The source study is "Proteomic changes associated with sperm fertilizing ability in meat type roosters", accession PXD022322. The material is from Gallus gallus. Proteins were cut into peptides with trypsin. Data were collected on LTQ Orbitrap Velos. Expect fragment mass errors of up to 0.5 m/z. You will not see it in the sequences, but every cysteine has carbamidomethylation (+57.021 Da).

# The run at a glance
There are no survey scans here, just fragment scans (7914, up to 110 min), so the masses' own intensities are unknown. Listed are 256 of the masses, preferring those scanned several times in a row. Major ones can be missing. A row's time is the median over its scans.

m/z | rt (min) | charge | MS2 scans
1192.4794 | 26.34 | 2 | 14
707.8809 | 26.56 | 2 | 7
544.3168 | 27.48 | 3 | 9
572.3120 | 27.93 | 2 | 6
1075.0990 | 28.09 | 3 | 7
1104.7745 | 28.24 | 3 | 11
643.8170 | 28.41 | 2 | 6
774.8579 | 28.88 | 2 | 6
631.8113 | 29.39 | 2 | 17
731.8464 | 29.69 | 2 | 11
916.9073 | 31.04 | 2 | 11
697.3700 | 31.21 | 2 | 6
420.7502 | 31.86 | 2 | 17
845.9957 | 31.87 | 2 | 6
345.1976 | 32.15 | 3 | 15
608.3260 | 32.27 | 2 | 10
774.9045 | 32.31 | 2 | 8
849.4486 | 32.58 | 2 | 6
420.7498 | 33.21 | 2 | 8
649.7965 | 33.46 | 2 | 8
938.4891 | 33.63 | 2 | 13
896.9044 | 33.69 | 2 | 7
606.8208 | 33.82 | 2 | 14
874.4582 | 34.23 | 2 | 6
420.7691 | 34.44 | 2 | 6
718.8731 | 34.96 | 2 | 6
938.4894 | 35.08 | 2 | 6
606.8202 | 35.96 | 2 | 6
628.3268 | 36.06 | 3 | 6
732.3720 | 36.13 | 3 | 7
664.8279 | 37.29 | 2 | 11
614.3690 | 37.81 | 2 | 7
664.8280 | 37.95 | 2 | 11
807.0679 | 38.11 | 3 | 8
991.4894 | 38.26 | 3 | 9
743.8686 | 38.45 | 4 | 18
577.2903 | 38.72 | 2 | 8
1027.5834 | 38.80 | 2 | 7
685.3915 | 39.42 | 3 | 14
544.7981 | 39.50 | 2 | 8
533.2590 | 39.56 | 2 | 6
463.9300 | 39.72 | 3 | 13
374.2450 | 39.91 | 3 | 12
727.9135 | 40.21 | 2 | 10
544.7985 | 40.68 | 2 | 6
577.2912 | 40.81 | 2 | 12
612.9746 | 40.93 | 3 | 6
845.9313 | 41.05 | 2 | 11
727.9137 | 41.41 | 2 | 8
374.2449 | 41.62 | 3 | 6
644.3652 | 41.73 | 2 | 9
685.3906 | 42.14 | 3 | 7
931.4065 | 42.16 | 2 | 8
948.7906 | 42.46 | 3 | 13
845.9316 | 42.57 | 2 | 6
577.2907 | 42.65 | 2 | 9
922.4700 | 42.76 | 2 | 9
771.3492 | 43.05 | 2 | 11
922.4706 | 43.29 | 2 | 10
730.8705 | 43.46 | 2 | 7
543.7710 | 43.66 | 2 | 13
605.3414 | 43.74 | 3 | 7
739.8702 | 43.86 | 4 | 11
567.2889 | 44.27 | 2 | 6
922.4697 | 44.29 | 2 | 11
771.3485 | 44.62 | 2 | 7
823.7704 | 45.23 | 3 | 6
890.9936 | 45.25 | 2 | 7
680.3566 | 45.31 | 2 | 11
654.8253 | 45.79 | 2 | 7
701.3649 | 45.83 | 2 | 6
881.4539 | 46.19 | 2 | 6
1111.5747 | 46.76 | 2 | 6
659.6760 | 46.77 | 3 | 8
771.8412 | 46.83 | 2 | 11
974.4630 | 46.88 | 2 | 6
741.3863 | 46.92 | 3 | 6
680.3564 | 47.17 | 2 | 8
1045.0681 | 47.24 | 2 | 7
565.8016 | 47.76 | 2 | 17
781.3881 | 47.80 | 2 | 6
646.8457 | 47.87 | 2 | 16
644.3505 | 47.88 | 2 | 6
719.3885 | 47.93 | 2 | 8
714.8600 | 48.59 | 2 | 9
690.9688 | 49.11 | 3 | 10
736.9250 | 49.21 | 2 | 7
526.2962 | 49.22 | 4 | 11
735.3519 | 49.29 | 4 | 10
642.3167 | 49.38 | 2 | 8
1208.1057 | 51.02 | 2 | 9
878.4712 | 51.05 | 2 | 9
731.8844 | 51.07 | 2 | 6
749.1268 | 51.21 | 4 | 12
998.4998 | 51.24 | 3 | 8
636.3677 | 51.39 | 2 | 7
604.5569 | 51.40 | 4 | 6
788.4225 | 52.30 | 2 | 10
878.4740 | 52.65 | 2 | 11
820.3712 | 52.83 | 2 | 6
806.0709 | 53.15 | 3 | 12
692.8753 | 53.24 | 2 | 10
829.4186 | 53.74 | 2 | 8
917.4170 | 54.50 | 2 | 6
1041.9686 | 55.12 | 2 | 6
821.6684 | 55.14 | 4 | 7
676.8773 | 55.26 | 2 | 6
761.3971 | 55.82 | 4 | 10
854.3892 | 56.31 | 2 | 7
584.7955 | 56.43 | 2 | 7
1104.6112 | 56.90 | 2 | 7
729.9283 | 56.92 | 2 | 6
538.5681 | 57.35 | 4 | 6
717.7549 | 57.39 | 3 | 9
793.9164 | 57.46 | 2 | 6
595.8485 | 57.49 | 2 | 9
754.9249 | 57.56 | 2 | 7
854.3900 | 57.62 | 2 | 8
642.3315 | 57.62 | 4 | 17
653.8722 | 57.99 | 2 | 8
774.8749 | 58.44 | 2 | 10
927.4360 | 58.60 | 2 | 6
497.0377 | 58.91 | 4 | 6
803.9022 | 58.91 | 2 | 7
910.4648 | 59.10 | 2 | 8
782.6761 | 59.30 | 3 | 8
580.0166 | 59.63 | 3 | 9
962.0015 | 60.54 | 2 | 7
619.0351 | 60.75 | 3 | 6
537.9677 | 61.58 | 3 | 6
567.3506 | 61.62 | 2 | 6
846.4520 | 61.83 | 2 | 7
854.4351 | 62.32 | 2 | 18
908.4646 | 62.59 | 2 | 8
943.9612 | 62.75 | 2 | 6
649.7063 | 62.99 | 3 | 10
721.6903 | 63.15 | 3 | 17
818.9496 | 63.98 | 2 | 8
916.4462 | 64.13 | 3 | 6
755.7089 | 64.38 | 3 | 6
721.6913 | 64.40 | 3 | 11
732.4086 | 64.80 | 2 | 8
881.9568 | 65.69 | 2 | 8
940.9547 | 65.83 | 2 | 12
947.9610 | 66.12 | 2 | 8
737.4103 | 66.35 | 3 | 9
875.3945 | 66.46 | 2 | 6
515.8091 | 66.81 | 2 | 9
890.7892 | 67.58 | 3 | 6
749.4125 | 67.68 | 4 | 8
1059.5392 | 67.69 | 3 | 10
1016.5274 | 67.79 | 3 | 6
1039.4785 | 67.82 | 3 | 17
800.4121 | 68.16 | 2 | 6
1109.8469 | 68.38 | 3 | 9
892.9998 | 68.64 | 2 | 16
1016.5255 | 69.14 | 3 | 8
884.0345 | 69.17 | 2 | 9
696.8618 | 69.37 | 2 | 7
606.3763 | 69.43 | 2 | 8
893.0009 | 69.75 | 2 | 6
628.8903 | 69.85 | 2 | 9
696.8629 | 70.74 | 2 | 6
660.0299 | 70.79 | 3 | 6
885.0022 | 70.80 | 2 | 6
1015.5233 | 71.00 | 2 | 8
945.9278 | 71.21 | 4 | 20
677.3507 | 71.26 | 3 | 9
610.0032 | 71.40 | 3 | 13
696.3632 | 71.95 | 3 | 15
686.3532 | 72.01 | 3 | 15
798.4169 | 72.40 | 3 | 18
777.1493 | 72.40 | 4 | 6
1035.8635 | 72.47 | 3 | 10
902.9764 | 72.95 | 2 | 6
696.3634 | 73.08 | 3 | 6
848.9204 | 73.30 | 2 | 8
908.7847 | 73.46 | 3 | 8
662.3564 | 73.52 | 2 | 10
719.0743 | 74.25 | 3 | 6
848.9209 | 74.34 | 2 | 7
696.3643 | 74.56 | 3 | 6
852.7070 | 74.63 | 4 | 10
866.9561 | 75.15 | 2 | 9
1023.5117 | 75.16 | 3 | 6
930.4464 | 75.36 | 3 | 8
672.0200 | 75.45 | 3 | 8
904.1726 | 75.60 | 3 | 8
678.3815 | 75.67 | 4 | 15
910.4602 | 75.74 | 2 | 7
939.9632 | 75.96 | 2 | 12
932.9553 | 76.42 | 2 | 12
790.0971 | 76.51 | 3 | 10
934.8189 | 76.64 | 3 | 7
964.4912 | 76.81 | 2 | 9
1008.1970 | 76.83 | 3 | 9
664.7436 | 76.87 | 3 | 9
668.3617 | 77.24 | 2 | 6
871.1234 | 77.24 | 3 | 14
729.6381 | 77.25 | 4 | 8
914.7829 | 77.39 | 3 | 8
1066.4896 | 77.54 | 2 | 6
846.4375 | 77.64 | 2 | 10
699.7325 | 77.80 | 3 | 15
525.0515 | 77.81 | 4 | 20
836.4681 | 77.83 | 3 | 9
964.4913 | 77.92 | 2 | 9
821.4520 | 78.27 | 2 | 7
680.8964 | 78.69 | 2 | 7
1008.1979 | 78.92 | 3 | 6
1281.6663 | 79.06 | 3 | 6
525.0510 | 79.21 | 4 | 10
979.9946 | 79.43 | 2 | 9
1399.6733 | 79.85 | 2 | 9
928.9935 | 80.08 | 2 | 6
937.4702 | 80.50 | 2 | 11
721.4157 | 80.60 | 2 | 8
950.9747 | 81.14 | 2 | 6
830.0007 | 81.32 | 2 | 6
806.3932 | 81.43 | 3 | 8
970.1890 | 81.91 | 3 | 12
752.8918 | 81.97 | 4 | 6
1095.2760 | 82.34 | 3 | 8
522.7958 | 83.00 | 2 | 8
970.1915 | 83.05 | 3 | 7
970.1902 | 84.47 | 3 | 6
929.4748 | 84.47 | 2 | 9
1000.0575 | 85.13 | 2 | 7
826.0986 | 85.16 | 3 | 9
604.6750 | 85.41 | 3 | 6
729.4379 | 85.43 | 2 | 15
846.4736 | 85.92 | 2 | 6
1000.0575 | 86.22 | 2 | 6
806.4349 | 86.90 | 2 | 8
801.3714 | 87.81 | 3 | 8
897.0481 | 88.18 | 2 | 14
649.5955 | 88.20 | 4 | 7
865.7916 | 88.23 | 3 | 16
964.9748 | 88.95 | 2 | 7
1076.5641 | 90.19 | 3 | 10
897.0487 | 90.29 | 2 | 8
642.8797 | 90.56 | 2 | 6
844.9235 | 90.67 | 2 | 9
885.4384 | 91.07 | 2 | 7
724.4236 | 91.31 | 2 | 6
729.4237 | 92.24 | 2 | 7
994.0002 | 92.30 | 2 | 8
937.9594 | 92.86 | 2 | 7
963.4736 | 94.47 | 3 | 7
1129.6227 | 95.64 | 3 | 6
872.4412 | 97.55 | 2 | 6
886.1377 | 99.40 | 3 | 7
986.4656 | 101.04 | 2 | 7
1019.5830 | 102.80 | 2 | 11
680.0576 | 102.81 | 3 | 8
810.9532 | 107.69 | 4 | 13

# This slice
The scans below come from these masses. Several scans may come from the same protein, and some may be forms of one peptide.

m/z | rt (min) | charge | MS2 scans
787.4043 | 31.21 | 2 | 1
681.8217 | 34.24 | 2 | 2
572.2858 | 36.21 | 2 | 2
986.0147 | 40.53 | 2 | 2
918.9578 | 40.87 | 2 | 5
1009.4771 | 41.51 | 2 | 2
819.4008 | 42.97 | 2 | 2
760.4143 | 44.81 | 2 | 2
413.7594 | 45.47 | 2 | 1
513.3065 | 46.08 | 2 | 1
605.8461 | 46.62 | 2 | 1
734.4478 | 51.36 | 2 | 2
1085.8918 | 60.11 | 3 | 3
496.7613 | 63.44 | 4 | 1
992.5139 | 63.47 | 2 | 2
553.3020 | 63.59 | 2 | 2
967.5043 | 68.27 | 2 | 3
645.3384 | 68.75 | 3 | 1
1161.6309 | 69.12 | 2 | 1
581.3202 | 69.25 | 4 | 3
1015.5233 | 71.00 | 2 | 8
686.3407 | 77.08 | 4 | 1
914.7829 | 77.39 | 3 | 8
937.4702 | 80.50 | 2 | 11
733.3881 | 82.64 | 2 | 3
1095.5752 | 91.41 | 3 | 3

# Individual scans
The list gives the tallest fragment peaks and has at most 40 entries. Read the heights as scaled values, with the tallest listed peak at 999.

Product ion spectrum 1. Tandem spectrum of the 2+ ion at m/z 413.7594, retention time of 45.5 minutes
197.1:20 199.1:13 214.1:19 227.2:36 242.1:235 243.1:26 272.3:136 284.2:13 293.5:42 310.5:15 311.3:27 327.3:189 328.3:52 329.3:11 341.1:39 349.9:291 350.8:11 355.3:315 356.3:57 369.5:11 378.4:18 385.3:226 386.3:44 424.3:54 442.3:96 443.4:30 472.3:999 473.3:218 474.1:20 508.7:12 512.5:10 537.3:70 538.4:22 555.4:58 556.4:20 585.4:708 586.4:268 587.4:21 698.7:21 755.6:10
Marked peaks: 272.3 y2; 385.3 y3; 472.3 y4; 585.4 y5; 293.5 y5++; 349.9 y6++; 242.1 b3; 355.3 b4; 442.3 b5; 555.4 b6; 424.3 b5-H2O; 537.3 b6-H2O; 327.3 a4; 356.3 b4 13C; 386.3 y3 13C; 443.4 b5 13C; 473.3 y4 13C; 556.4 b6 13C; 586.4 y5 13C
Plausible peptides:
1. AGIISIPR (0.99)
Source protein: Leucine rich repeat containing 71 (LRRC71, A0A8V1AHU3)

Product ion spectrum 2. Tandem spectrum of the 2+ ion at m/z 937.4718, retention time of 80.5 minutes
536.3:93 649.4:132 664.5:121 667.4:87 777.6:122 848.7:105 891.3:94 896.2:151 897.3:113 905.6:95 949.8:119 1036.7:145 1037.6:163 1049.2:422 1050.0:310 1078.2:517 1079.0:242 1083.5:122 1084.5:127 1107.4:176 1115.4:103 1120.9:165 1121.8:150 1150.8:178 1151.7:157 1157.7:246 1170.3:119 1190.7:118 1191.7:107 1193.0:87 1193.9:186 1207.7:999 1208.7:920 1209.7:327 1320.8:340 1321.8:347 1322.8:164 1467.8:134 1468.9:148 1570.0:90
Marked peaks: 664.5 y5; 777.6 y6; 848.7 y7; 949.8 y8; 1036.7 y9; 1150.8 y10; 1207.7 y11; 1320.8 y12; 1467.8 y13; 667.4 b6; 1190.7 y11-NH3; 649.4 b6-H2O; 536.3 b5-H2O or y4; 1151.7 y10 13C; 1191.7 y11-NH3 13C; 1208.7 y11 13C; 1468.9 y13 13C
Plausible peptides:
1. MSSTFIGNSTAIQELFK (0.45)
2. M[+15.9949]SATFIGNSTAIQELFK (0.40)
3. M[+15.9949]ASTFIGNSTAIQELFK (0.15)
Source protein: Tubulin beta-4 chain (P09652), if the peptide is right

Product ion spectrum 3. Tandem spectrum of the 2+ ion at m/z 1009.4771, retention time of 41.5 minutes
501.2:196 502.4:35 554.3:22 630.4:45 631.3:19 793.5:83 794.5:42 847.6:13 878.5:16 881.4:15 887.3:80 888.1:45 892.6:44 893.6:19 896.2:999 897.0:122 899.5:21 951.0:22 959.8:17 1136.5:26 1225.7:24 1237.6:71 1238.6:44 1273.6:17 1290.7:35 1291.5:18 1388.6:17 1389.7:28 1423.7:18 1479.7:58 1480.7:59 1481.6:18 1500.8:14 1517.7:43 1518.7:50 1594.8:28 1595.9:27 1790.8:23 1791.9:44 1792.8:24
Marked peaks: 501.2 y5; 630.4 y6; 793.5 y7; 892.6 y8; 1136.5 y10; 1237.6 y11; 1479.7 y14; 1594.8 y15; 1790.8 y17; 896.2 y17++; 1225.7 b12; 1388.6 b13; 1517.7 b14; 951.0 y18-H2O++; 1500.8 b14-NH3; 502.4 y5 13C; 631.3 y6 13C; 794.5 y7 13C; 893.6 y8 13C; 1238.6 y11 13C; 1480.7 y14 13C; 1518.7 b14 13C; 1595.9 y15 13C
Plausible peptides:
1. VQPVDGGQTEDVYEPATGR (0.99)
Source protein: Aldehyde dehydrogenase 9 family member A1 (ALDH9A1, A0A8V0Y9P9)

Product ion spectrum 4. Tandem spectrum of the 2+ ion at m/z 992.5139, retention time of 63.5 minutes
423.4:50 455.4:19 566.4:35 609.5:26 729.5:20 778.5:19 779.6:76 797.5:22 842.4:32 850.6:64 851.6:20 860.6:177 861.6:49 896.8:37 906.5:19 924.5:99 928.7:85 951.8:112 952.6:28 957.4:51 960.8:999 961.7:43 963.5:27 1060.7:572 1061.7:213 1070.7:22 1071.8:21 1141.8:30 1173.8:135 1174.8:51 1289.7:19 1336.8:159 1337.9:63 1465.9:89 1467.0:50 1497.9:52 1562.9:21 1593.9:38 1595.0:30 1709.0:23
Marked peaks: 423.4 y3; 609.5 y5; 779.6 y7; 850.6 y8; 963.5 y9; 1060.7 y10; 1173.8 y11; 1336.8 y12; 1465.9 y13; 1593.9 y14; 797.5 y14++; 928.7 y16++; 924.5 b7; 906.5 b7-H2O; 851.6 y8 13C; 1061.7 y10 13C; 1174.8 y11 13C; 1337.9 y12 13C; 1467.0 y13 13C; 1595.0 y14 13C
Plausible peptides:
1. KM[+15.9949]DKEYLPIAGLADFTR (0.99)
Source protein: Aspartate aminotransferase, mitochondrial (GOT2, P00508)

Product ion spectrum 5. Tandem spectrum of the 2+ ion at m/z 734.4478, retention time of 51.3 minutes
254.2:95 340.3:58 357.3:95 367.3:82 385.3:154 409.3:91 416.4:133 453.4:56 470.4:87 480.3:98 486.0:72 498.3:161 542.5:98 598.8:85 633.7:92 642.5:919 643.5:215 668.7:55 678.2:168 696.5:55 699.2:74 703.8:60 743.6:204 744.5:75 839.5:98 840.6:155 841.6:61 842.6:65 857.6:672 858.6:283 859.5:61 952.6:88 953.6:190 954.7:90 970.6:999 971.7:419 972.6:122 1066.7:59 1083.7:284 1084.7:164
Marked peaks: 416.4 y3; 642.5 y5; 743.6 y6; 857.6 y7; 970.6 y8; 486.0 y8++; 1083.7 y9; 542.5 y9++; 678.2 y12++; 385.3 b4; 498.3 b5; 839.5 y7-H2O; 952.6 y8-H2O; 953.6 y8-NH3; 1066.7 y9-NH3; 633.7 y11-H2O++; 254.2 b3-H2O; 367.3 b4-H2O; 480.3 b5-H2O; 357.3 a4; 470.4 a5; 643.5 y5 13C; 744.5 y6 13C; 858.6 y7 13C; 954.7 y8-NH3 13C; 971.7 y8 13C; 1084.7 y9 13C
Plausible peptides:
1. IASLILNTPELRK (0.99)
Source protein: Aspartate aminotransferase, mitochondrial (GOT2, P00508)

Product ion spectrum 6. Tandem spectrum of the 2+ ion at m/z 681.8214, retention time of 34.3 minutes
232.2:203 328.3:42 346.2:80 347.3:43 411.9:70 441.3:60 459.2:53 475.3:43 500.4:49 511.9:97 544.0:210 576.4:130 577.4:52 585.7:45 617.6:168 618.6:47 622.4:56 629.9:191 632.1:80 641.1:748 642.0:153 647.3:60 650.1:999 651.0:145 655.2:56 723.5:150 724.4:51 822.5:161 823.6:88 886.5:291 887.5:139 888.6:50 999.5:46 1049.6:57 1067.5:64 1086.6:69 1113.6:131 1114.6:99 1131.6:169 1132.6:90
Marked peaks: 232.2 y2; 475.3 y4; 576.4 y5; 723.5 y6; 886.5 y7; 1086.6 y9; 544.0 y9++; 617.6 y10++; 1131.6 b9; 346.2 b3-H2O; 459.2 b4-H2O; 622.4 b5-H2O; 1113.6 b9-H2O; 577.4 y5 13C; 724.4 y6 13C; 887.5 y7 13C; 1114.6 b9-H2O 13C; 1132.6 b9 13C
Plausible peptides:
1. EFSIYM[+15.9949]TKDGR (0.99)
Source protein: Aspartate aminotransferase, mitochondrial (GOT2, P00508)

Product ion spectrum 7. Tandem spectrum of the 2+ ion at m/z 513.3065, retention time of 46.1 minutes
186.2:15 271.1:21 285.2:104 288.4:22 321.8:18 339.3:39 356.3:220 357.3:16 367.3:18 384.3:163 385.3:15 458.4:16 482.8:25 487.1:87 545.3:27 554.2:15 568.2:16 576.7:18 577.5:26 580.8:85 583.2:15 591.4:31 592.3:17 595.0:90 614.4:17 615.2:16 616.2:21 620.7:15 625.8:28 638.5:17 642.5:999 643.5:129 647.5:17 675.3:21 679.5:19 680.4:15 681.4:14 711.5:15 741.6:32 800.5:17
Marked peaks: 288.4 y2; 545.3 y5; 642.5 y6; 741.6 y7; 285.2 b3; 384.3 b4; 271.1 y2-NH3; 356.3 a4; 385.3 b4 13C; 643.5 y6 13C
Plausible peptides:
1. LGNVPSGILR (0.99)
Source protein: Microtubule-associated protein RP/EB family member 3 (MAPRE3, A0A8V0Y1T3)

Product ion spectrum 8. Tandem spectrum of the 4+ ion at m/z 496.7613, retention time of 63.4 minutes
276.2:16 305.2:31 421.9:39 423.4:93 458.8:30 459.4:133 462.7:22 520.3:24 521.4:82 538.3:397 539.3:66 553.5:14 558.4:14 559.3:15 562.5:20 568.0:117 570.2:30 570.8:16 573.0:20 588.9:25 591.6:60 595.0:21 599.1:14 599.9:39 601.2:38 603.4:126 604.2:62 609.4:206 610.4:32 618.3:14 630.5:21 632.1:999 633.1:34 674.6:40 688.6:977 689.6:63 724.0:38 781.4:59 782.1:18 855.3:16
Marked peaks: 423.4 y3; 538.3 y4; 609.4 y5; 305.2 y5++; 568.0 b9++; 603.4 b10++; 632.1 b11++; 688.6 b12++; 459.4 b12+++; 724.0 b13++; 781.4 b14++; 520.3 y4-H2O; 521.4 b14+++ or y4-NH3; 539.3 y4 13C; 610.4 y5 13C
Plausible peptides:
1. KM[+15.9949]DKEYLPIAGLADFTR (0.99)
Source protein: Aspartate aminotransferase, mitochondrial (GOT2, P00508)

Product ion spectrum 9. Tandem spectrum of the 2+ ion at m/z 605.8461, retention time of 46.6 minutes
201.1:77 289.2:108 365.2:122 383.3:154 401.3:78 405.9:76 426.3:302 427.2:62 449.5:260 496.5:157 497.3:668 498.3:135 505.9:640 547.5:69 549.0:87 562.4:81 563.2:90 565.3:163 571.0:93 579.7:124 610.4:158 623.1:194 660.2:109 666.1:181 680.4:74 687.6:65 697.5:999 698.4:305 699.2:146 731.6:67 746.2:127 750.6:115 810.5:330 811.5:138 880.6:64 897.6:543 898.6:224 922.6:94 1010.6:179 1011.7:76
Marked peaks: 289.2 y2; 426.3 y3; 497.3 y4; 610.4 y5; 697.5 y6; 810.5 y7; 405.9 y7++; 897.6 y8; 449.5 y8++; 1010.6 y9; 505.9 y9++; 562.4 y10++; 201.1 b2; 401.3 b4; 922.6 b9; 680.4 y6-NH3; 880.6 y8-NH3; 383.3 b4-H2O; 427.2 y3 13C; 498.3 y4 13C; 698.4 y6 13C; 811.5 y7 13C; 898.6 y8 13C; 1011.7 y9 13C
Plausible peptides:
1. SLLSLSLAHNR (0.99)
Source protein: Leucine rich repeat containing 71 (LRRC71, A0A8V1AHU3)

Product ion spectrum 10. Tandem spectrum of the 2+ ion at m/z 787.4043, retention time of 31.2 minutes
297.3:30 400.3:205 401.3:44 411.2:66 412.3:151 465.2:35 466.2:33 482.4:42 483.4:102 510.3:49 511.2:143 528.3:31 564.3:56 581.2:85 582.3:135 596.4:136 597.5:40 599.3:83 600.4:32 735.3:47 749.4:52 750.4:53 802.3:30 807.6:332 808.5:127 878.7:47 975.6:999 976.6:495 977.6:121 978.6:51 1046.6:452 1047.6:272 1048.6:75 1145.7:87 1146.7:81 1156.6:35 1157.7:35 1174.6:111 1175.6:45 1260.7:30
Marked peaks: 400.3 y3; 596.4 y5; 807.6 y7; 975.6 y9; 1046.6 y10; 1145.7 y11; 1260.7 y12; 528.3 b5; 599.3 b6; 1174.6 b12; 482.4 y4-NH3; 297.3 b3-NH3; 411.2 b4-H2O; 412.3 b4-NH3; 510.3 b5-H2O; 511.2 b5-NH3; 581.2 b6-H2O; 582.3 b6-NH3; 749.4 b8-H2O; 750.4 b8-NH3; 1156.6 b12-H2O; 1157.7 b12-NH3; 597.5 y5 13C; 600.4 b6 13C; 808.5 y7 13C; 976.6 y9 13C; 1047.6 y10 13C; 1175.6 b12 13C
Plausible peptides:
1. QGQDVAPAPNPVPQR (0.99)
Source protein: Microtubule-associated protein RP/EB family member 3 (MAPRE3, A0A8V0Y1T3)

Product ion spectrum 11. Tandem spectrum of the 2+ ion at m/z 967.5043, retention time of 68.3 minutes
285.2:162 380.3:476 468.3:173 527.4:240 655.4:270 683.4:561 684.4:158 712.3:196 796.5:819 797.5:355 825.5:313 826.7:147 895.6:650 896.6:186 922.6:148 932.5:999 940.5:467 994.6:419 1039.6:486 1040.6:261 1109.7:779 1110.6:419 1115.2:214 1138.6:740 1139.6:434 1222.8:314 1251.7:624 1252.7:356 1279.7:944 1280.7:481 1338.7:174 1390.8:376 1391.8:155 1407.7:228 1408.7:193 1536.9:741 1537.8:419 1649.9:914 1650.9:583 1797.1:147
Marked peaks: 468.3 y4; 683.4 y6; 796.5 y7; 895.6 y8; 994.6 y9; 1109.7 y10; 1222.8 y11; 1279.7 y12; 1407.7 y13; 1536.9 y14; 1649.9 y15; 1797.1 y16; 285.2 b2; 527.4 b4; 655.4 b5; 712.3 b6; 940.5 b8; 1039.6 b9; 1138.6 b10; 1251.7 b11; 1338.7 b12; 1390.8 y13-NH3; 380.3 b3-H2O; 922.6 b8-H2O; 825.5 b7 or y15++; 797.5 y7 13C; 896.6 y8 13C; 1040.6 b9 13C; 1110.6 y10 13C; 1139.6 b10 13C; 1252.7 b11 13C; 1280.7 y12 13C; 1391.8 y13-NH3 13C; 1408.7 y13 13C; 1537.8 y14 13C; 1650.9 y15 13C
Plausible peptides:
1. HFIEQGIDVVLSQSYAK (0.99)
Source protein: Aspartate aminotransferase, mitochondrial (GOT2, P00508)

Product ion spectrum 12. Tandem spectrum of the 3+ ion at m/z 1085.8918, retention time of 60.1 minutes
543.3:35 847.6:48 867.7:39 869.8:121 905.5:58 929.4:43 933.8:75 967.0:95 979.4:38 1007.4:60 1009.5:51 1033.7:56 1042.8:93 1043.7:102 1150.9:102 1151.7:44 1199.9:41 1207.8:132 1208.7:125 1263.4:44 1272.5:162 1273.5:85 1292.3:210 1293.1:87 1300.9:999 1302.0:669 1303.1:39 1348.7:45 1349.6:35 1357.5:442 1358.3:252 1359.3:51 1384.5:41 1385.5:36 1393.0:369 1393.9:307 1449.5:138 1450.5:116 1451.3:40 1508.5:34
Marked peaks: 847.6 y9; 869.8 y17++; 933.8 y18++; 1007.4 y19++; 1042.8 y20++; 1150.9 y22++; 1207.8 y23++; 1272.5 y24++; 1300.9 y25++; 867.7 y25+++; 1357.5 y26++; 905.5 y26+++; 1393.0 y27++; 1449.5 y28++; 967.0 y28+++; 543.3 b6; 1043.7 b11
Plausible peptides:
1. ASAELALGENSEAFKSGRYVTVQGISGTGSLR (0.90)
Source protein: Aspartate aminotransferase, mitochondrial (GOT2, P00508)

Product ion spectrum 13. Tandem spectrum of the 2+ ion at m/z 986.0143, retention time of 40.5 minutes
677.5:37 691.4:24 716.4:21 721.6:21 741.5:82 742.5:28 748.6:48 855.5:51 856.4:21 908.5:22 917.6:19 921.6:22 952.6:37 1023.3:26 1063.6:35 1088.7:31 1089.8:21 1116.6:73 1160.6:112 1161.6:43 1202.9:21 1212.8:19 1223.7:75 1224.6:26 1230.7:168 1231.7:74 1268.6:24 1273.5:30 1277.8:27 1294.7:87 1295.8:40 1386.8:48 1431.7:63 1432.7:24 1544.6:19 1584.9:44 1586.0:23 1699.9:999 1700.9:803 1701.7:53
Marked peaks: 741.5 y7; 855.5 y8; 1063.6 y10; 1223.7 y11; 1294.7 y12; 1431.7 y13; 716.4 y13++; 677.5 b6; 748.6 b7; 908.5 b8; 1116.6 b10; 1230.7 b11; 1584.9 b15; 1699.9 b16; 1212.8 b11-H2O; 1088.7 a10; 742.5 y7 13C; 856.4 y8 13C; 1224.6 y11 13C; 1231.7 b11 13C; 1295.8 y12 13C; 1432.7 y13 13C; 1586.0 b15 13C; 1700.9 b16 13C
Plausible peptides:
1. SIILLHACAHNPTGVDPR (0.99)
Source protein: Aspartate aminotransferase, mitochondrial (GOT2, P00508)

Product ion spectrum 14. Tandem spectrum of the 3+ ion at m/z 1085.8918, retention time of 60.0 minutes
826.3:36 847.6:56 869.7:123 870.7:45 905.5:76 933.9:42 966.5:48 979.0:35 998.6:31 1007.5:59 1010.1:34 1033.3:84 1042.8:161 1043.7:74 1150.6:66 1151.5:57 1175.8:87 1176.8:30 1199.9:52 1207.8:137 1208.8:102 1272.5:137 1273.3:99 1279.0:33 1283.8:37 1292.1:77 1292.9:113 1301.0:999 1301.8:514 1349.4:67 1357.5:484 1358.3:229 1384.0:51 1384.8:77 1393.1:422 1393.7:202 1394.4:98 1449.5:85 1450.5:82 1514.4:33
The same precursor as scan 12 and at about the same time. The peaks in common include that scan's y20++, y22++, y23++, y24++, y25++, y26++, y27++ and y28++.
Marked peaks: 847.6 y9; 1175.8 y12; 826.3 y16++; 869.7 y17++; 1042.8 y20++; 1150.6 y22++; 1207.8 y23++; 1272.5 y24++; 1301.0 y25++; 1357.5 y26++; 1393.1 y27++; 1449.5 y28++; 1033.3 y30+++; 1176.8 y12 13C
Plausible peptides:
1. ASAELALGENSEAFKSGRYVTVQGISGTGSLR (0.90)
Source protein: Aspartate aminotransferase, mitochondrial (GOT2, P00508)

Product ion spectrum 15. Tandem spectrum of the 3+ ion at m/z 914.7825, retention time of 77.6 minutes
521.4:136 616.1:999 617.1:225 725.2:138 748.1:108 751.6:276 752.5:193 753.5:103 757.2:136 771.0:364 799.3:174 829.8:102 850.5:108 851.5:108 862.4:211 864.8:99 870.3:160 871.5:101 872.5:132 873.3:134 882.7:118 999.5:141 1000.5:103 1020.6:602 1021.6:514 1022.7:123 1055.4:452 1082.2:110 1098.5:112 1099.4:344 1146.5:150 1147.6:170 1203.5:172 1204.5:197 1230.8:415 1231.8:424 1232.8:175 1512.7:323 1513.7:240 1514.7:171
Marked peaks: 521.4 y4; 751.6 y6; 850.5 y7; 1020.6 y9; 1230.8 y11; 616.1 y11++; 799.3 y15++; 872.5 y16++; 1055.4 y19++; 1098.5 y20++; 870.3 b7; 999.5 b8; 1146.5 b9; 1203.5 b10; 1512.7 b13; 757.2 b13++; 862.4 b15++; 871.5 b7 13C; 1000.5 b8 13C; 1513.7 b13 13C
Plausible peptides:
1. SSWWSHVEM[+15.9949]GPPDPILGVTEAFKR (0.99)
Source protein: Aspartate aminotransferase, mitochondrial (GOT2, P00508)

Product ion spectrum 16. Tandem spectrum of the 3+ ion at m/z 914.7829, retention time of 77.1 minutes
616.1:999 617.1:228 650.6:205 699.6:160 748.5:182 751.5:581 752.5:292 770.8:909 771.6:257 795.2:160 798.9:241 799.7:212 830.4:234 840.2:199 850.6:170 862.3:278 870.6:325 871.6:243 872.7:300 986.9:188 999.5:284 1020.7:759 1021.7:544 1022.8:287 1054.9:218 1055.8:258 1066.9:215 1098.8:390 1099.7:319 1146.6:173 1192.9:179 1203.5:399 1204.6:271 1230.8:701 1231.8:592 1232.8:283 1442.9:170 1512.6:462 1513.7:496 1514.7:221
Same precursor as scan 15. Recurring here: scan 15's y6, y7, y9, y11, y11++, y15++, y16++ and y20++.
Marked peaks: 650.6 y5; 751.5 y6; 850.6 y7; 1020.7 y9; 1230.8 y11; 616.1 y11++; 1442.9 y13; 770.8 y14++; 798.9 y15++; 872.7 y16++; 986.9 y18++; 1098.8 y20++; 795.2 y21+++; 999.5 b8; 1146.6 b9; 1203.5 b10; 699.6 b12++; 1512.6 b13; 862.3 b15++; 752.5 y6 13C; 1021.7 y9 13C; 1204.6 b10 13C; 1231.8 y11 13C; 1513.7 b13 13C
Plausible peptides:
1. SSWWSHVEM[+15.9949]GPPDPILGVTEAFKR (0.99)
Source protein: Aspartate aminotransferase, mitochondrial (GOT2, P00508)

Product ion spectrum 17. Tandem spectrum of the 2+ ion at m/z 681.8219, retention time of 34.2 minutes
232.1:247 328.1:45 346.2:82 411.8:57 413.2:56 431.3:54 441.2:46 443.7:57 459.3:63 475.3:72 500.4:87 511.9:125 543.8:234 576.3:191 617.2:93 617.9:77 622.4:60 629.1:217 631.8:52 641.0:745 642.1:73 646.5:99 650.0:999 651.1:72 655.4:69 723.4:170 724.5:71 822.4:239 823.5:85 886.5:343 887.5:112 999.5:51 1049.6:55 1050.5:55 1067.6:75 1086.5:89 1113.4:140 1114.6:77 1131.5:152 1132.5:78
Same precursor as scan 6 and at about the same time. Recurring here: scan 6's y2, y4, y5, y6, y7, y9, y9++ and y10++.
Marked peaks: 232.1 y2; 475.3 y4; 576.3 y5; 723.4 y6; 886.5 y7; 443.7 y7++; 500.4 y8++; 1086.5 y9; 543.8 y9++; 617.2 y10++; 1131.5 b9; 346.2 b3-H2O; 459.3 b4-H2O; 622.4 b5-H2O; 1113.4 b9-H2O; 724.5 y6 13C; 887.5 y7 13C; 1132.5 b9 13C
Plausible peptides:
1. EFSIYM[+15.9949]TKDGR (0.99)
Source protein: Aspartate aminotransferase, mitochondrial (GOT2, P00508)

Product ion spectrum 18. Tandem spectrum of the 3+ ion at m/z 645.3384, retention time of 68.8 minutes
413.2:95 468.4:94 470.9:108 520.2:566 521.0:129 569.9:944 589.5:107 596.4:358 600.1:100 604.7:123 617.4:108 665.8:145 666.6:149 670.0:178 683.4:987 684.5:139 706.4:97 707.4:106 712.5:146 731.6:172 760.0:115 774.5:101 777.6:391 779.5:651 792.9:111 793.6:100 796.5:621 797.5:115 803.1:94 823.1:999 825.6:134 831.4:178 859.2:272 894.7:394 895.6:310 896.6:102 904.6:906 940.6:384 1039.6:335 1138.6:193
The same neutral mass as scan 11, in a different charge state and at about the same time. Shared peaks include scan 11's b6, b8, b9, b10, y4, y6 and y7.
Marked peaks: 468.4 y4; 596.4 y5; 683.4 y6; 796.5 y7; 712.5 b6; 413.2 b7++; 940.6 b8; 470.9 b8++; 1039.6 b9; 520.2 b9++; 1138.6 b10; 569.9 b10++; 670.0 b12++; 777.6 b14++; 859.2 b15++; 894.7 b16++; 779.5 y7-NH3; 760.0 y14-H2O++; 617.4 b11-H2O++; 825.6 b7 or y15++; 797.5 y7 13C
Plausible peptides:
1. HFIEQGIDVVLSQSYAK (0.99)
Source protein: Aspartate aminotransferase, mitochondrial (GOT2, P00508)

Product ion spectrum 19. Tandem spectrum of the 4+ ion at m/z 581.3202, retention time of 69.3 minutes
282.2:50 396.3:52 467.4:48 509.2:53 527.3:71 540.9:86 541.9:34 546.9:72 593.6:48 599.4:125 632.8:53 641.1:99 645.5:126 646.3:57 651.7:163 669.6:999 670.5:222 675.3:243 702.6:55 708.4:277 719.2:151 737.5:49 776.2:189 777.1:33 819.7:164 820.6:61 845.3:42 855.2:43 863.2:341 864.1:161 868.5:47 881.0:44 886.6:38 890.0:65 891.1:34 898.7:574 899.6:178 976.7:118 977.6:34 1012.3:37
Marked peaks: 467.4 y8++; 641.1 y11++; 669.6 y12++; 719.2 y13++; 776.2 y14++; 819.7 y15++; 863.2 y16++; 898.7 y17++; 599.4 y17+++; 976.7 y19++; 651.7 y19+++; 1012.3 y20++; 675.3 y20+++; 527.3 b6; 886.6 b10; 282.2 b3-H2O; 509.2 b6-H2O; 868.5 b10-H2O; 708.4 y6-NH3 or y21+++
Plausible peptides:
1. ISVAGVASSNVGYLAHAIHQVTK (0.99)
Source protein: Aspartate aminotransferase, mitochondrial (GOT2, P00508)

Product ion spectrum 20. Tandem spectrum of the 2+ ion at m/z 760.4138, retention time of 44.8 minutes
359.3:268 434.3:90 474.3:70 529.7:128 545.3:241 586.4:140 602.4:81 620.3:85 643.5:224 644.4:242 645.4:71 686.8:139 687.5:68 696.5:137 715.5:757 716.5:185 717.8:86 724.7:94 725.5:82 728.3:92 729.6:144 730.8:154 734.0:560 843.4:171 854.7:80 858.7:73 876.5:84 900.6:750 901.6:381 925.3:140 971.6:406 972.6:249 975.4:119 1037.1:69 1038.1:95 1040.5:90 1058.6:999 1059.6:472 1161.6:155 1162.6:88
Marked peaks: 359.3 y3; 474.3 y4; 545.3 y5; 644.4 y6; 715.5 y7; 843.4 y8; 900.6 y9; 971.6 y10; 1058.6 y11; 586.4 y12++; 643.5 y13++; 686.8 y14++; 620.3 b6; 876.5 b9; 1161.6 b12; 602.4 b6-H2O; 858.7 b9-H2O; 434.3 a4; 645.4 y6 13C; 716.5 y7 13C; 901.6 y9 13C; 972.6 y10 13C; 1059.6 y11 13C; 1162.6 b12 13C
Plausible peptides:
1. FSNISAGKAVADAIR (0.99)
Source protein: T-complex protein 1 subunit delta (tcp-1 delta, Q9I8D6)

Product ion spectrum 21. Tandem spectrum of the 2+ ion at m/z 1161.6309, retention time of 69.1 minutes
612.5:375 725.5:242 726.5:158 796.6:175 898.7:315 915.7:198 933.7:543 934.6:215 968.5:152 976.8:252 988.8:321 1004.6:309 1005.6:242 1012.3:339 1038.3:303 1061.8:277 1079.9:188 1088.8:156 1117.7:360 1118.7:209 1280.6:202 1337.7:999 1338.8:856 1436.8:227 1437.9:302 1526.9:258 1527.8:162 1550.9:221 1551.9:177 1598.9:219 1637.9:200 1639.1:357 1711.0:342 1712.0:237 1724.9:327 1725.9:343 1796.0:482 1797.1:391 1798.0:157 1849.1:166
Same neutral mass as scan 19, in a different charge state and at about the same time. Shared peaks include scan 19's y17++, y19++ and y20++.
Marked peaks: 612.5 y5; 725.5 y6; 796.6 y7; 933.7 y8; 1004.6 y9; 1117.7 y10; 1280.6 y11; 1337.7 y12; 1436.8 y13; 1550.9 y14; 1637.9 y15; 1724.9 y16; 1796.0 y17; 898.7 y17++; 976.8 y19++; 1012.3 y20++; 1061.8 y21++; 1526.9 b16; 1711.0 b18; 988.8 b20++; 1038.3 b21++; 1088.8 b22++; 968.5 b11-NH3; 934.6 y8 13C; 1005.6 y9 13C; 1118.7 y10 13C; 1338.8 y12 13C; 1527.8 b16 13C; 1551.9 y14 13C; 1712.0 b18 13C; 1725.9 y16 13C; 1797.1 y17 13C
Plausible peptides:
1. ISVAGVASSNVGYLAHAIHQVTK (0.99)
Source protein: Aspartate aminotransferase, mitochondrial (GOT2, P00508)

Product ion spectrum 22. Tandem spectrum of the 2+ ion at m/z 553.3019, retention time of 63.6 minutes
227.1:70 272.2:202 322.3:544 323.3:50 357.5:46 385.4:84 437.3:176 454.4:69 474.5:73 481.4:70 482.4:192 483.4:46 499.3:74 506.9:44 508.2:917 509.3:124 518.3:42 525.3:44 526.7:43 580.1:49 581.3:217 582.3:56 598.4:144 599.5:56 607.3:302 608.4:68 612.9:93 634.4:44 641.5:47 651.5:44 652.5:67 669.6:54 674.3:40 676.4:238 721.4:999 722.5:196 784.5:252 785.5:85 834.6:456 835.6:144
Marked peaks: 322.3 y2; 437.3 y3; 508.2 y4; 607.3 y5; 721.4 y6; 834.6 y7; 474.5 y8++; 272.2 b3; 385.4 b4; 499.3 b5; 598.4 b6; 669.6 b7; 784.5 b8; 481.4 b5-H2O; 482.4 b5-NH3; 581.3 b6-NH3; 651.5 b7-H2O; 652.5 b7-NH3; 641.5 a7; 483.4 b5-NH3 13C; 509.3 y4 13C; 582.3 b6-NH3 13C; 599.5 b6 13C; 608.4 y5 13C; 722.5 y6 13C; 785.5 b8 13C; 835.6 y7 13C
Plausible peptides:
1. TGLLNVADFR (0.99)
Source protein: EF-hand calcium binding domain 6 (EFCAB6, A0A8V0YBL1)

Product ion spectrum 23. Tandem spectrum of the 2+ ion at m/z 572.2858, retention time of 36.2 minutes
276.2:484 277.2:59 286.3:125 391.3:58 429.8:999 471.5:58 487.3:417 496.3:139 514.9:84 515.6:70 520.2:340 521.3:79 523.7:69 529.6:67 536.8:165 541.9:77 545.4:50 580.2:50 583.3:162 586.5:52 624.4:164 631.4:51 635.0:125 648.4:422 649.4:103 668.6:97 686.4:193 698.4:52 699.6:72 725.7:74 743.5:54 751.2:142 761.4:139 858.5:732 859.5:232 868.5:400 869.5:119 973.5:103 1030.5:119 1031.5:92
Marked peaks: 276.2 y2; 391.3 y3; 520.2 y4; 648.4 y5; 761.4 y6; 858.5 y7; 429.8 y7++; 973.5 y8; 487.3 y8++; 1030.5 y9; 286.3 b3; 496.3 b5; 624.4 b6; 868.5 b8; 631.4 y5-NH3; 743.5 y6-H2O; 521.3 y4 13C; 649.4 y5 13C; 859.5 y7 13C; 869.5 b8 13C; 1031.5 y9 13C
Plausible peptides:
1. IGDPLQEDTR (0.99)
Source protein: Aldehyde dehydrogenase 9 family member A1 (ALDH9A1, A0A8V0Y9P9)

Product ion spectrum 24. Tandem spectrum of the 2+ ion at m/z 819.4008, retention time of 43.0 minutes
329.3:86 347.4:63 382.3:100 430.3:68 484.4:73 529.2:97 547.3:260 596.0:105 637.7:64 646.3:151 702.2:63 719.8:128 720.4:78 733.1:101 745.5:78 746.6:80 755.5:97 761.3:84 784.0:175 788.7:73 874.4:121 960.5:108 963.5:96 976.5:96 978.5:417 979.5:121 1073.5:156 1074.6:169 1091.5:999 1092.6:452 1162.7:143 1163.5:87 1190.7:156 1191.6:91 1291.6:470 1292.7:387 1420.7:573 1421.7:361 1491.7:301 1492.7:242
Marked peaks: 978.5 y8; 1091.5 y9; 1190.7 y10; 596.0 y10++; 719.8 y12++; 755.5 y13++; 784.0 y14++; 976.5 b9; 1162.7 b11; 1420.7 b13; 1491.7 b14; 960.5 y8-H2O; 430.3 b5-H2O; 1074.6 b10-NH3; 329.3 y3-H2O or b4-H2O; 529.2 b6-H2O or y5-H2O; 547.3 y5 or b6; 646.3 y11++ or b12++; 746.6 b14++ or y13-H2O++; 1073.5 b10-H2O or y9-H2O; 1291.6 y11 or b12; 979.5 y8 13C; 1092.6 y9 13C; 1163.5 b11 13C; 1191.6 y10 13C; 1421.7 b13 13C
Plausible peptides:
1. AGAFTVICRDAEEAK (0.99)
Source protein: Aspartate aminotransferase, mitochondrial (GOT2, P00508)

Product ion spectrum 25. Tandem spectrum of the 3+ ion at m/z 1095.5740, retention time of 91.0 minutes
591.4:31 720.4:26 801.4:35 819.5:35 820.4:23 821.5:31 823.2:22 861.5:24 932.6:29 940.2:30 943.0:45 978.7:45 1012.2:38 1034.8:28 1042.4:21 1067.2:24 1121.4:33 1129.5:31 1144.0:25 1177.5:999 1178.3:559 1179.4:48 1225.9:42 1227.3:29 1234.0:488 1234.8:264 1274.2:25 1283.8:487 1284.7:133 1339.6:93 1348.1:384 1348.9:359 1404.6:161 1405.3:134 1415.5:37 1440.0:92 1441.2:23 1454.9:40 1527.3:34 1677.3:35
Marked peaks: 1034.8 y19++; 1177.5 y22++; 1234.0 y23++; 1348.1 y25++; 1404.6 y26++; 1440.0 y27++; 591.4 b6; 720.4 b7; 819.5 b8; 932.6 b9; 1274.2 y24-H2O++; 1339.6 y25-NH3++; 801.4 b8-H2O; 820.4 b8 13C
Plausible peptides:
1. AYGDALEVIPSTLAENAGLNPISTVTELRNR (0.90)
Source protein: T-complex protein 1 subunit delta (tcp-1 delta, Q9I8D6)

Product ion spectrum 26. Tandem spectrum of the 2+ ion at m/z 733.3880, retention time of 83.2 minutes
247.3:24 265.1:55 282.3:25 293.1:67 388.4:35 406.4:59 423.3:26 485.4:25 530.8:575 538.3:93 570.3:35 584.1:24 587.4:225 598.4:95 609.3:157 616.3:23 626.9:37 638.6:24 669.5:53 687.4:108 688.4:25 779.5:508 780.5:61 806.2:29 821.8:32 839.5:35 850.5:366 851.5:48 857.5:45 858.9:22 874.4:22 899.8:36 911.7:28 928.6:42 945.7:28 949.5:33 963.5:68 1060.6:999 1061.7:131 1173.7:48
Against scan 4, this peptide measures about 518.25 Da lighter. Shared peaks include scan 4's y3, y5, y7, y8, y9, y10 and y11.
Marked peaks: 423.3 y3; 538.3 y4; 609.3 y5; 779.5 y7; 850.5 y8; 963.5 y9; 1060.6 y10; 530.8 y10++; 1173.7 y11; 587.4 y11++; 293.1 b2; 616.3 b5; 687.4 b6; 857.5 b8; 928.6 b9; 945.7 y9-H2O; 388.4 b3-H2O; 485.4 b4-H2O; 598.4 b5-H2O; 839.5 b8-H2O; 265.1 a2; 688.4 b6 13C; 780.5 y7 13C; 851.5 y8 13C; 1061.7 y10 13C
Plausible peptides:
1. EYLPIAGLADFTR (0.99)
Source protein: Aspartate aminotransferase, mitochondrial (GOT2, P00508)

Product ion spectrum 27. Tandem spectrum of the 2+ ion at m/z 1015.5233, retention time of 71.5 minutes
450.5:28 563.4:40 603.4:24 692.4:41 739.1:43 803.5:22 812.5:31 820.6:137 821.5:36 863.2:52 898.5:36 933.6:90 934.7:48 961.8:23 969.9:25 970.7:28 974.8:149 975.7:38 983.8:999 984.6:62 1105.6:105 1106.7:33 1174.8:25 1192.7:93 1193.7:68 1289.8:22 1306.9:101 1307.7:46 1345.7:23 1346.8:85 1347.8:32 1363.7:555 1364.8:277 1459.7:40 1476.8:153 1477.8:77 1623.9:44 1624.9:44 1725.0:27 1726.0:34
Marked peaks: 450.5 y3; 563.4 y4; 692.4 y5; 820.6 y6; 933.6 y7; 1105.6 y9; 1192.7 y10; 1306.9 y11; 1363.7 y12; 1476.8 y13; 739.1 y13++; 1623.9 y14; 812.5 y14++; 1725.0 y15; 863.2 y15++; 898.5 y16++; 1174.8 y10-H2O; 1289.8 y11-NH3; 1345.7 y12-H2O; 1346.8 y12-NH3; 821.5 y6 13C; 934.7 y7 13C; 1106.7 y9 13C; 1307.7 y11 13C; 1347.8 y12-NH3 13C; 1364.8 y12 13C; 1477.8 y13 13C; 1624.9 y14 13C; 1726.0 y15 13C
Plausible peptides:
1. M[+15.9949]SATFIGNSTAIQELFKR (0.50)
2. MSSTFIGNSTAIQELFKR (0.35)
Source protein: Tubulin beta-3 chain (P09206), if the peptide is right

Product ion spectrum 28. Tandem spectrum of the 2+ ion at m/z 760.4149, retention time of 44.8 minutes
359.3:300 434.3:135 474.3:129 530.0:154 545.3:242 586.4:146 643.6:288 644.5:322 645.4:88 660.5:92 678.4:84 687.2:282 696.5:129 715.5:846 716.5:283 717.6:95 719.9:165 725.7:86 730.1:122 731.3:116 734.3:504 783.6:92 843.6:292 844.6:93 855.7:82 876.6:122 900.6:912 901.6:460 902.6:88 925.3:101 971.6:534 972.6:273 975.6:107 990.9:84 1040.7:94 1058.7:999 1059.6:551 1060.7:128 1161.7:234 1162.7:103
Same precursor as scan 20 and at about the same time. The peaks in common include scan 20's y7, y8, y9, y10, y11, y12++, y13++ and y14++.
Marked peaks: 359.3 y3; 474.3 y4; 545.3 y5; 644.5 y6; 715.5 y7; 843.6 y8; 900.6 y9; 971.6 y10; 1058.7 y11; 530.0 y11++; 586.4 y12++; 643.6 y13++; 687.2 y14++; 876.6 b9; 975.6 b10; 1161.7 b12; 660.5 b7-NH3; 434.3 a4; 645.4 y6 13C; 716.5 y7 13C; 844.6 y8 13C; 901.6 y9 13C; 972.6 y10 13C; 1059.6 y11 13C; 1162.7 b12 13C
Plausible peptides:
1. FSNISAGKAVADAIR (0.99)
Source protein: T-complex protein 1 subunit delta (tcp-1 delta, Q9I8D6)

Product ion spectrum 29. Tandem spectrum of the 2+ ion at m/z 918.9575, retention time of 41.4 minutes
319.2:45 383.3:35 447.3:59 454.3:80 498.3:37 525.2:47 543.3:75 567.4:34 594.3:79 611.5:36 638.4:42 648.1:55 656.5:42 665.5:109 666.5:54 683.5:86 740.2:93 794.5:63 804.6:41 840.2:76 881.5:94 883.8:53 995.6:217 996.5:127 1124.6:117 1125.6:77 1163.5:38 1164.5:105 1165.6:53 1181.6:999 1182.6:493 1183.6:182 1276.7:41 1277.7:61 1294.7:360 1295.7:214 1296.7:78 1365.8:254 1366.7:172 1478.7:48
Compared with scan 12, this peptide measures about 1418.75 Da lighter. Shared peaks include scan 12's b6. Moved by the same mass, divided by the ion's charge: that scan's y23++ to 498.3 (y9++ here), y26++ to 648.1 (y12++ here), y27++ to 683.5 (y13++ here), y28++ to 740.2 (y14++ here).
Marked peaks: 319.2 y3; 447.3 y4; 594.3 y5; 665.5 y6; 794.5 y7; 881.5 y8; 995.6 y9; 498.3 y9++; 1124.6 y10; 1181.6 y11; 1294.7 y12; 648.1 y12++; 1365.8 y13; 683.5 y13++; 1478.7 y14; 740.2 y14++; 804.6 y15++; 840.2 y16++; 543.3 b6; 656.5 b7; 1163.5 y11-H2O; 1164.5 y11-NH3; 1276.7 y12-H2O; 1277.7 y12-NH3; 454.3 b5-H2O; 525.2 b6-H2O; 638.4 b7-H2O; 666.5 y6 13C; 996.5 y9 13C; 1125.6 y10 13C; 1165.6 y11-NH3 13C; 1182.6 y11 13C; 1295.7 y12 13C; 1366.7 y13 13C
Plausible peptides:
1. ASAELALGENSEAFKSGR (0.99)
Source protein: Aspartate aminotransferase, mitochondrial (GOT2, P00508)

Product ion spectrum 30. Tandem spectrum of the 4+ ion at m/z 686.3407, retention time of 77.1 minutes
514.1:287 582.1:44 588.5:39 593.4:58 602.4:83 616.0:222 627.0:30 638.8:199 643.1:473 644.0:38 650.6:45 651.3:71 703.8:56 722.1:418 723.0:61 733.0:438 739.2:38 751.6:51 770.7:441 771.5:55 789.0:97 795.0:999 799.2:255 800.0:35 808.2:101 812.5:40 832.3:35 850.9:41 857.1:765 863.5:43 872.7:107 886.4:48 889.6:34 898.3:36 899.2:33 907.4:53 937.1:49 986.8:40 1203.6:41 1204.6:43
Same neutral mass as scan 16, in a different charge state and at about the same time. The peaks in common include that scan's y5, y6, y11++, y14++, y15++, y16++, y18++ and y21+++.
Marked peaks: 650.6 y5; 751.6 y6; 616.0 y11++; 722.1 y13++; 770.7 y14++; 514.1 y14+++; 799.2 y15++; 872.7 y16++; 937.1 y17++; 986.8 y18++; 733.0 y20+++; 795.0 y21+++; 1203.6 b10; 602.4 b10++; 889.6 y8-H2O; 789.0 y21-H2O+++; 857.1 y22+++ or b23+++
Plausible peptides:
1. SSWWSHVEM[+15.9949]GPPDPILGVTEAFKR (0.90)
Source protein: Aspartate aminotransferase, mitochondrial (GOT2, P00508)

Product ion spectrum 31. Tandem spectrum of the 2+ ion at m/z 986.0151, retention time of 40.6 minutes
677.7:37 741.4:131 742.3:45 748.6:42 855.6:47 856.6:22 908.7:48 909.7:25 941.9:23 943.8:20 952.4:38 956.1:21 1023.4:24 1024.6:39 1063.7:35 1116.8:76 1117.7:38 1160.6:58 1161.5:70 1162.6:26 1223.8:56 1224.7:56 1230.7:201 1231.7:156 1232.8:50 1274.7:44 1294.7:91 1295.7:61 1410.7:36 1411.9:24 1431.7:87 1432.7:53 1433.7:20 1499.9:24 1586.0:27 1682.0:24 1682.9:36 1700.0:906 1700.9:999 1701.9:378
Same precursor as scan 13 and at about the same time. Shared peaks include that scan's b11, b16, y7, y8, y10, y11, y12 and y13.
Marked peaks: 741.4 y7; 855.6 y8; 1063.7 y10; 1223.8 y11; 1294.7 y12; 1431.7 y13; 677.7 b6; 748.6 b7; 908.7 b8; 1116.8 b10; 1230.7 b11; 1700.0 b16; 1410.7 b13-H2O; 1682.0 b16-H2O; 1682.9 b16-NH3; 742.3 y7 13C; 856.6 y8 13C; 909.7 b8 13C; 1117.7 b10 13C; 1231.7 b11 13C; 1295.7 y12 13C; 1432.7 y13 13C; 1700.9 b16 13C
Plausible peptides:
1. SIILLHACAHNPTGVDPR (0.90)
Source protein: Aspartate aminotransferase, mitochondrial (GOT2, P00508)

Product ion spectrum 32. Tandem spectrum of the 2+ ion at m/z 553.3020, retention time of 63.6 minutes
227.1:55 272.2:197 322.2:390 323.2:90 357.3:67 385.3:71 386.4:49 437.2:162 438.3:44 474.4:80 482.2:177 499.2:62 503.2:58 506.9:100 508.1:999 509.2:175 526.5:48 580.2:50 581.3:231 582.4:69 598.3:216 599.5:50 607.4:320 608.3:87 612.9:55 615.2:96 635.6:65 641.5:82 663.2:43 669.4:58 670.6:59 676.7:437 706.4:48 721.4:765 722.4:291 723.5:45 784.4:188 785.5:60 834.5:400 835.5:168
The same precursor as scan 22 and at about the same time. Shared peaks include that scan's b8, y2, y3, y4, y5, y6, y7 and y8++.
Marked peaks: 322.2 y2; 437.2 y3; 508.1 y4; 607.4 y5; 721.4 y6; 834.5 y7; 474.4 y8++; 272.2 b3; 385.3 b4; 499.2 b5; 598.3 b6; 669.4 b7; 784.4 b8; 482.2 b5-NH3; 581.3 b6-NH3; 357.3 a4; 438.3 y3 13C; 509.2 y4 13C; 582.4 b6-NH3 13C; 599.5 b6 13C; 608.3 y5 13C; 722.4 y6 13C; 785.5 b8 13C; 835.5 y7 13C
Plausible peptides:
1. TGLLNVADFR (0.99)
Source protein: EF-hand calcium binding domain 6 (EFCAB6, A0A8V0YBL1)

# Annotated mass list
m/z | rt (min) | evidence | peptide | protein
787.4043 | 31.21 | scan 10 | QGQDVAPAPNPVPQR | MAPRE3
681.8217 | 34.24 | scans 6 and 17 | EFSIYM[+15.9949]TKDGR | GOT2
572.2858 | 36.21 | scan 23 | IGDPLQEDTR | ALDH9A1
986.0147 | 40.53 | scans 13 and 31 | SIILLHACAHNPTGVDPR | GOT2
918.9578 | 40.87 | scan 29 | ASAELALGENSEAFKSGR | GOT2
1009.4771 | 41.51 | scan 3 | VQPVDGGQTEDVYEPATGR | ALDH9A1
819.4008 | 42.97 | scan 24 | AGAFTVICRDAEEAK | GOT2
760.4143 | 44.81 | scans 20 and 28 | FSNISAGKAVADAIR | tcp-1 delta
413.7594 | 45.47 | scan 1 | AGIISIPR | LRRC71
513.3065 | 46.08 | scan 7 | LGNVPSGILR | MAPRE3
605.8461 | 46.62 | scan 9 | SLLSLSLAHNR | LRRC71
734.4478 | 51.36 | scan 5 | IASLILNTPELRK | GOT2
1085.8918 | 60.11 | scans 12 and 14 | ASAELALGENSEAFKSGRYVTVQGISGTGSLR | GOT2
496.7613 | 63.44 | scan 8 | KM[+15.9949]DKEYLPIAGLADFTR | GOT2
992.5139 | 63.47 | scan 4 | KM[+15.9949]DKEYLPIAGLADFTR | GOT2
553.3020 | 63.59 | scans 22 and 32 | TGLLNVADFR | EFCAB6
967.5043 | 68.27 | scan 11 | HFIEQGIDVVLSQSYAK | GOT2
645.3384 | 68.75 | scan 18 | HFIEQGIDVVLSQSYAK | GOT2
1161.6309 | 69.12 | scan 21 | ISVAGVASSNVGYLAHAIHQVTK | GOT2
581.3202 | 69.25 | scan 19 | ISVAGVASSNVGYLAHAIHQVTK | GOT2
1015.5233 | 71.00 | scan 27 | M[+15.9949]SATFIGNSTAIQELFKR (uncertain) | Tubulin beta-3 chain (P09206), if the peptide is right
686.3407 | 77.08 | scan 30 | SSWWSHVEM[+15.9949]GPPDPILGVTEAFKR | GOT2
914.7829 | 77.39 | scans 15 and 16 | SSWWSHVEM[+15.9949]GPPDPILGVTEAFKR | GOT2
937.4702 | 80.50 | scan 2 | MSSTFIGNSTAIQELFK (only a guess) | Tubulin beta-4 chain (P09652), if the peptide is right
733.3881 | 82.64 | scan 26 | EYLPIAGLADFTR | GOT2
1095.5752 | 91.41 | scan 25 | AYGDALEVIPSTLAENAGLNPISTVTELRNR | tcp-1 delta

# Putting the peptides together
- Scans 1 and 9: 2 peptides of Leucine rich repeat containing 71 (LRRC71, A0A8V1AHU3). These scans cover residues 31-38 and 213-223 of its 436 residues.
- Scans 3 and 23: 2 peptides of Aldehyde dehydrogenase 9 family member A1 (ALDH9A1, A0A8V0Y9P9). These scans cover residues 105-123 and 402-411 of its 569 residues.
- Scans 4, 5, 6, 8, 11, 12, 13, 14, 15, 16, 17, 18, 19, 21, 24, 26, 29, 30 and 31: 11 peptides of Aspartate aminotransferase, mitochondrial (GOT2, P00508). These scans cover residues 23-46, 84-132, 198-215, 256-272, 281-295, 319-331 and 390-423 of its 423 residues.
- Scans 7 and 10: 2 peptides of Microtubule-associated protein RP/EB family member 3 (MAPRE3, A0A8V0Y1T3). These scans cover residues 131-145 and 160-169 of its 265 residues.
- Scans 20, 25 and 28: 2 peptides of T-complex protein 1 subunit delta (tcp-1 delta, Q9I8D6). These scans cover residues 32-46 and 450-480 of its 536 residues.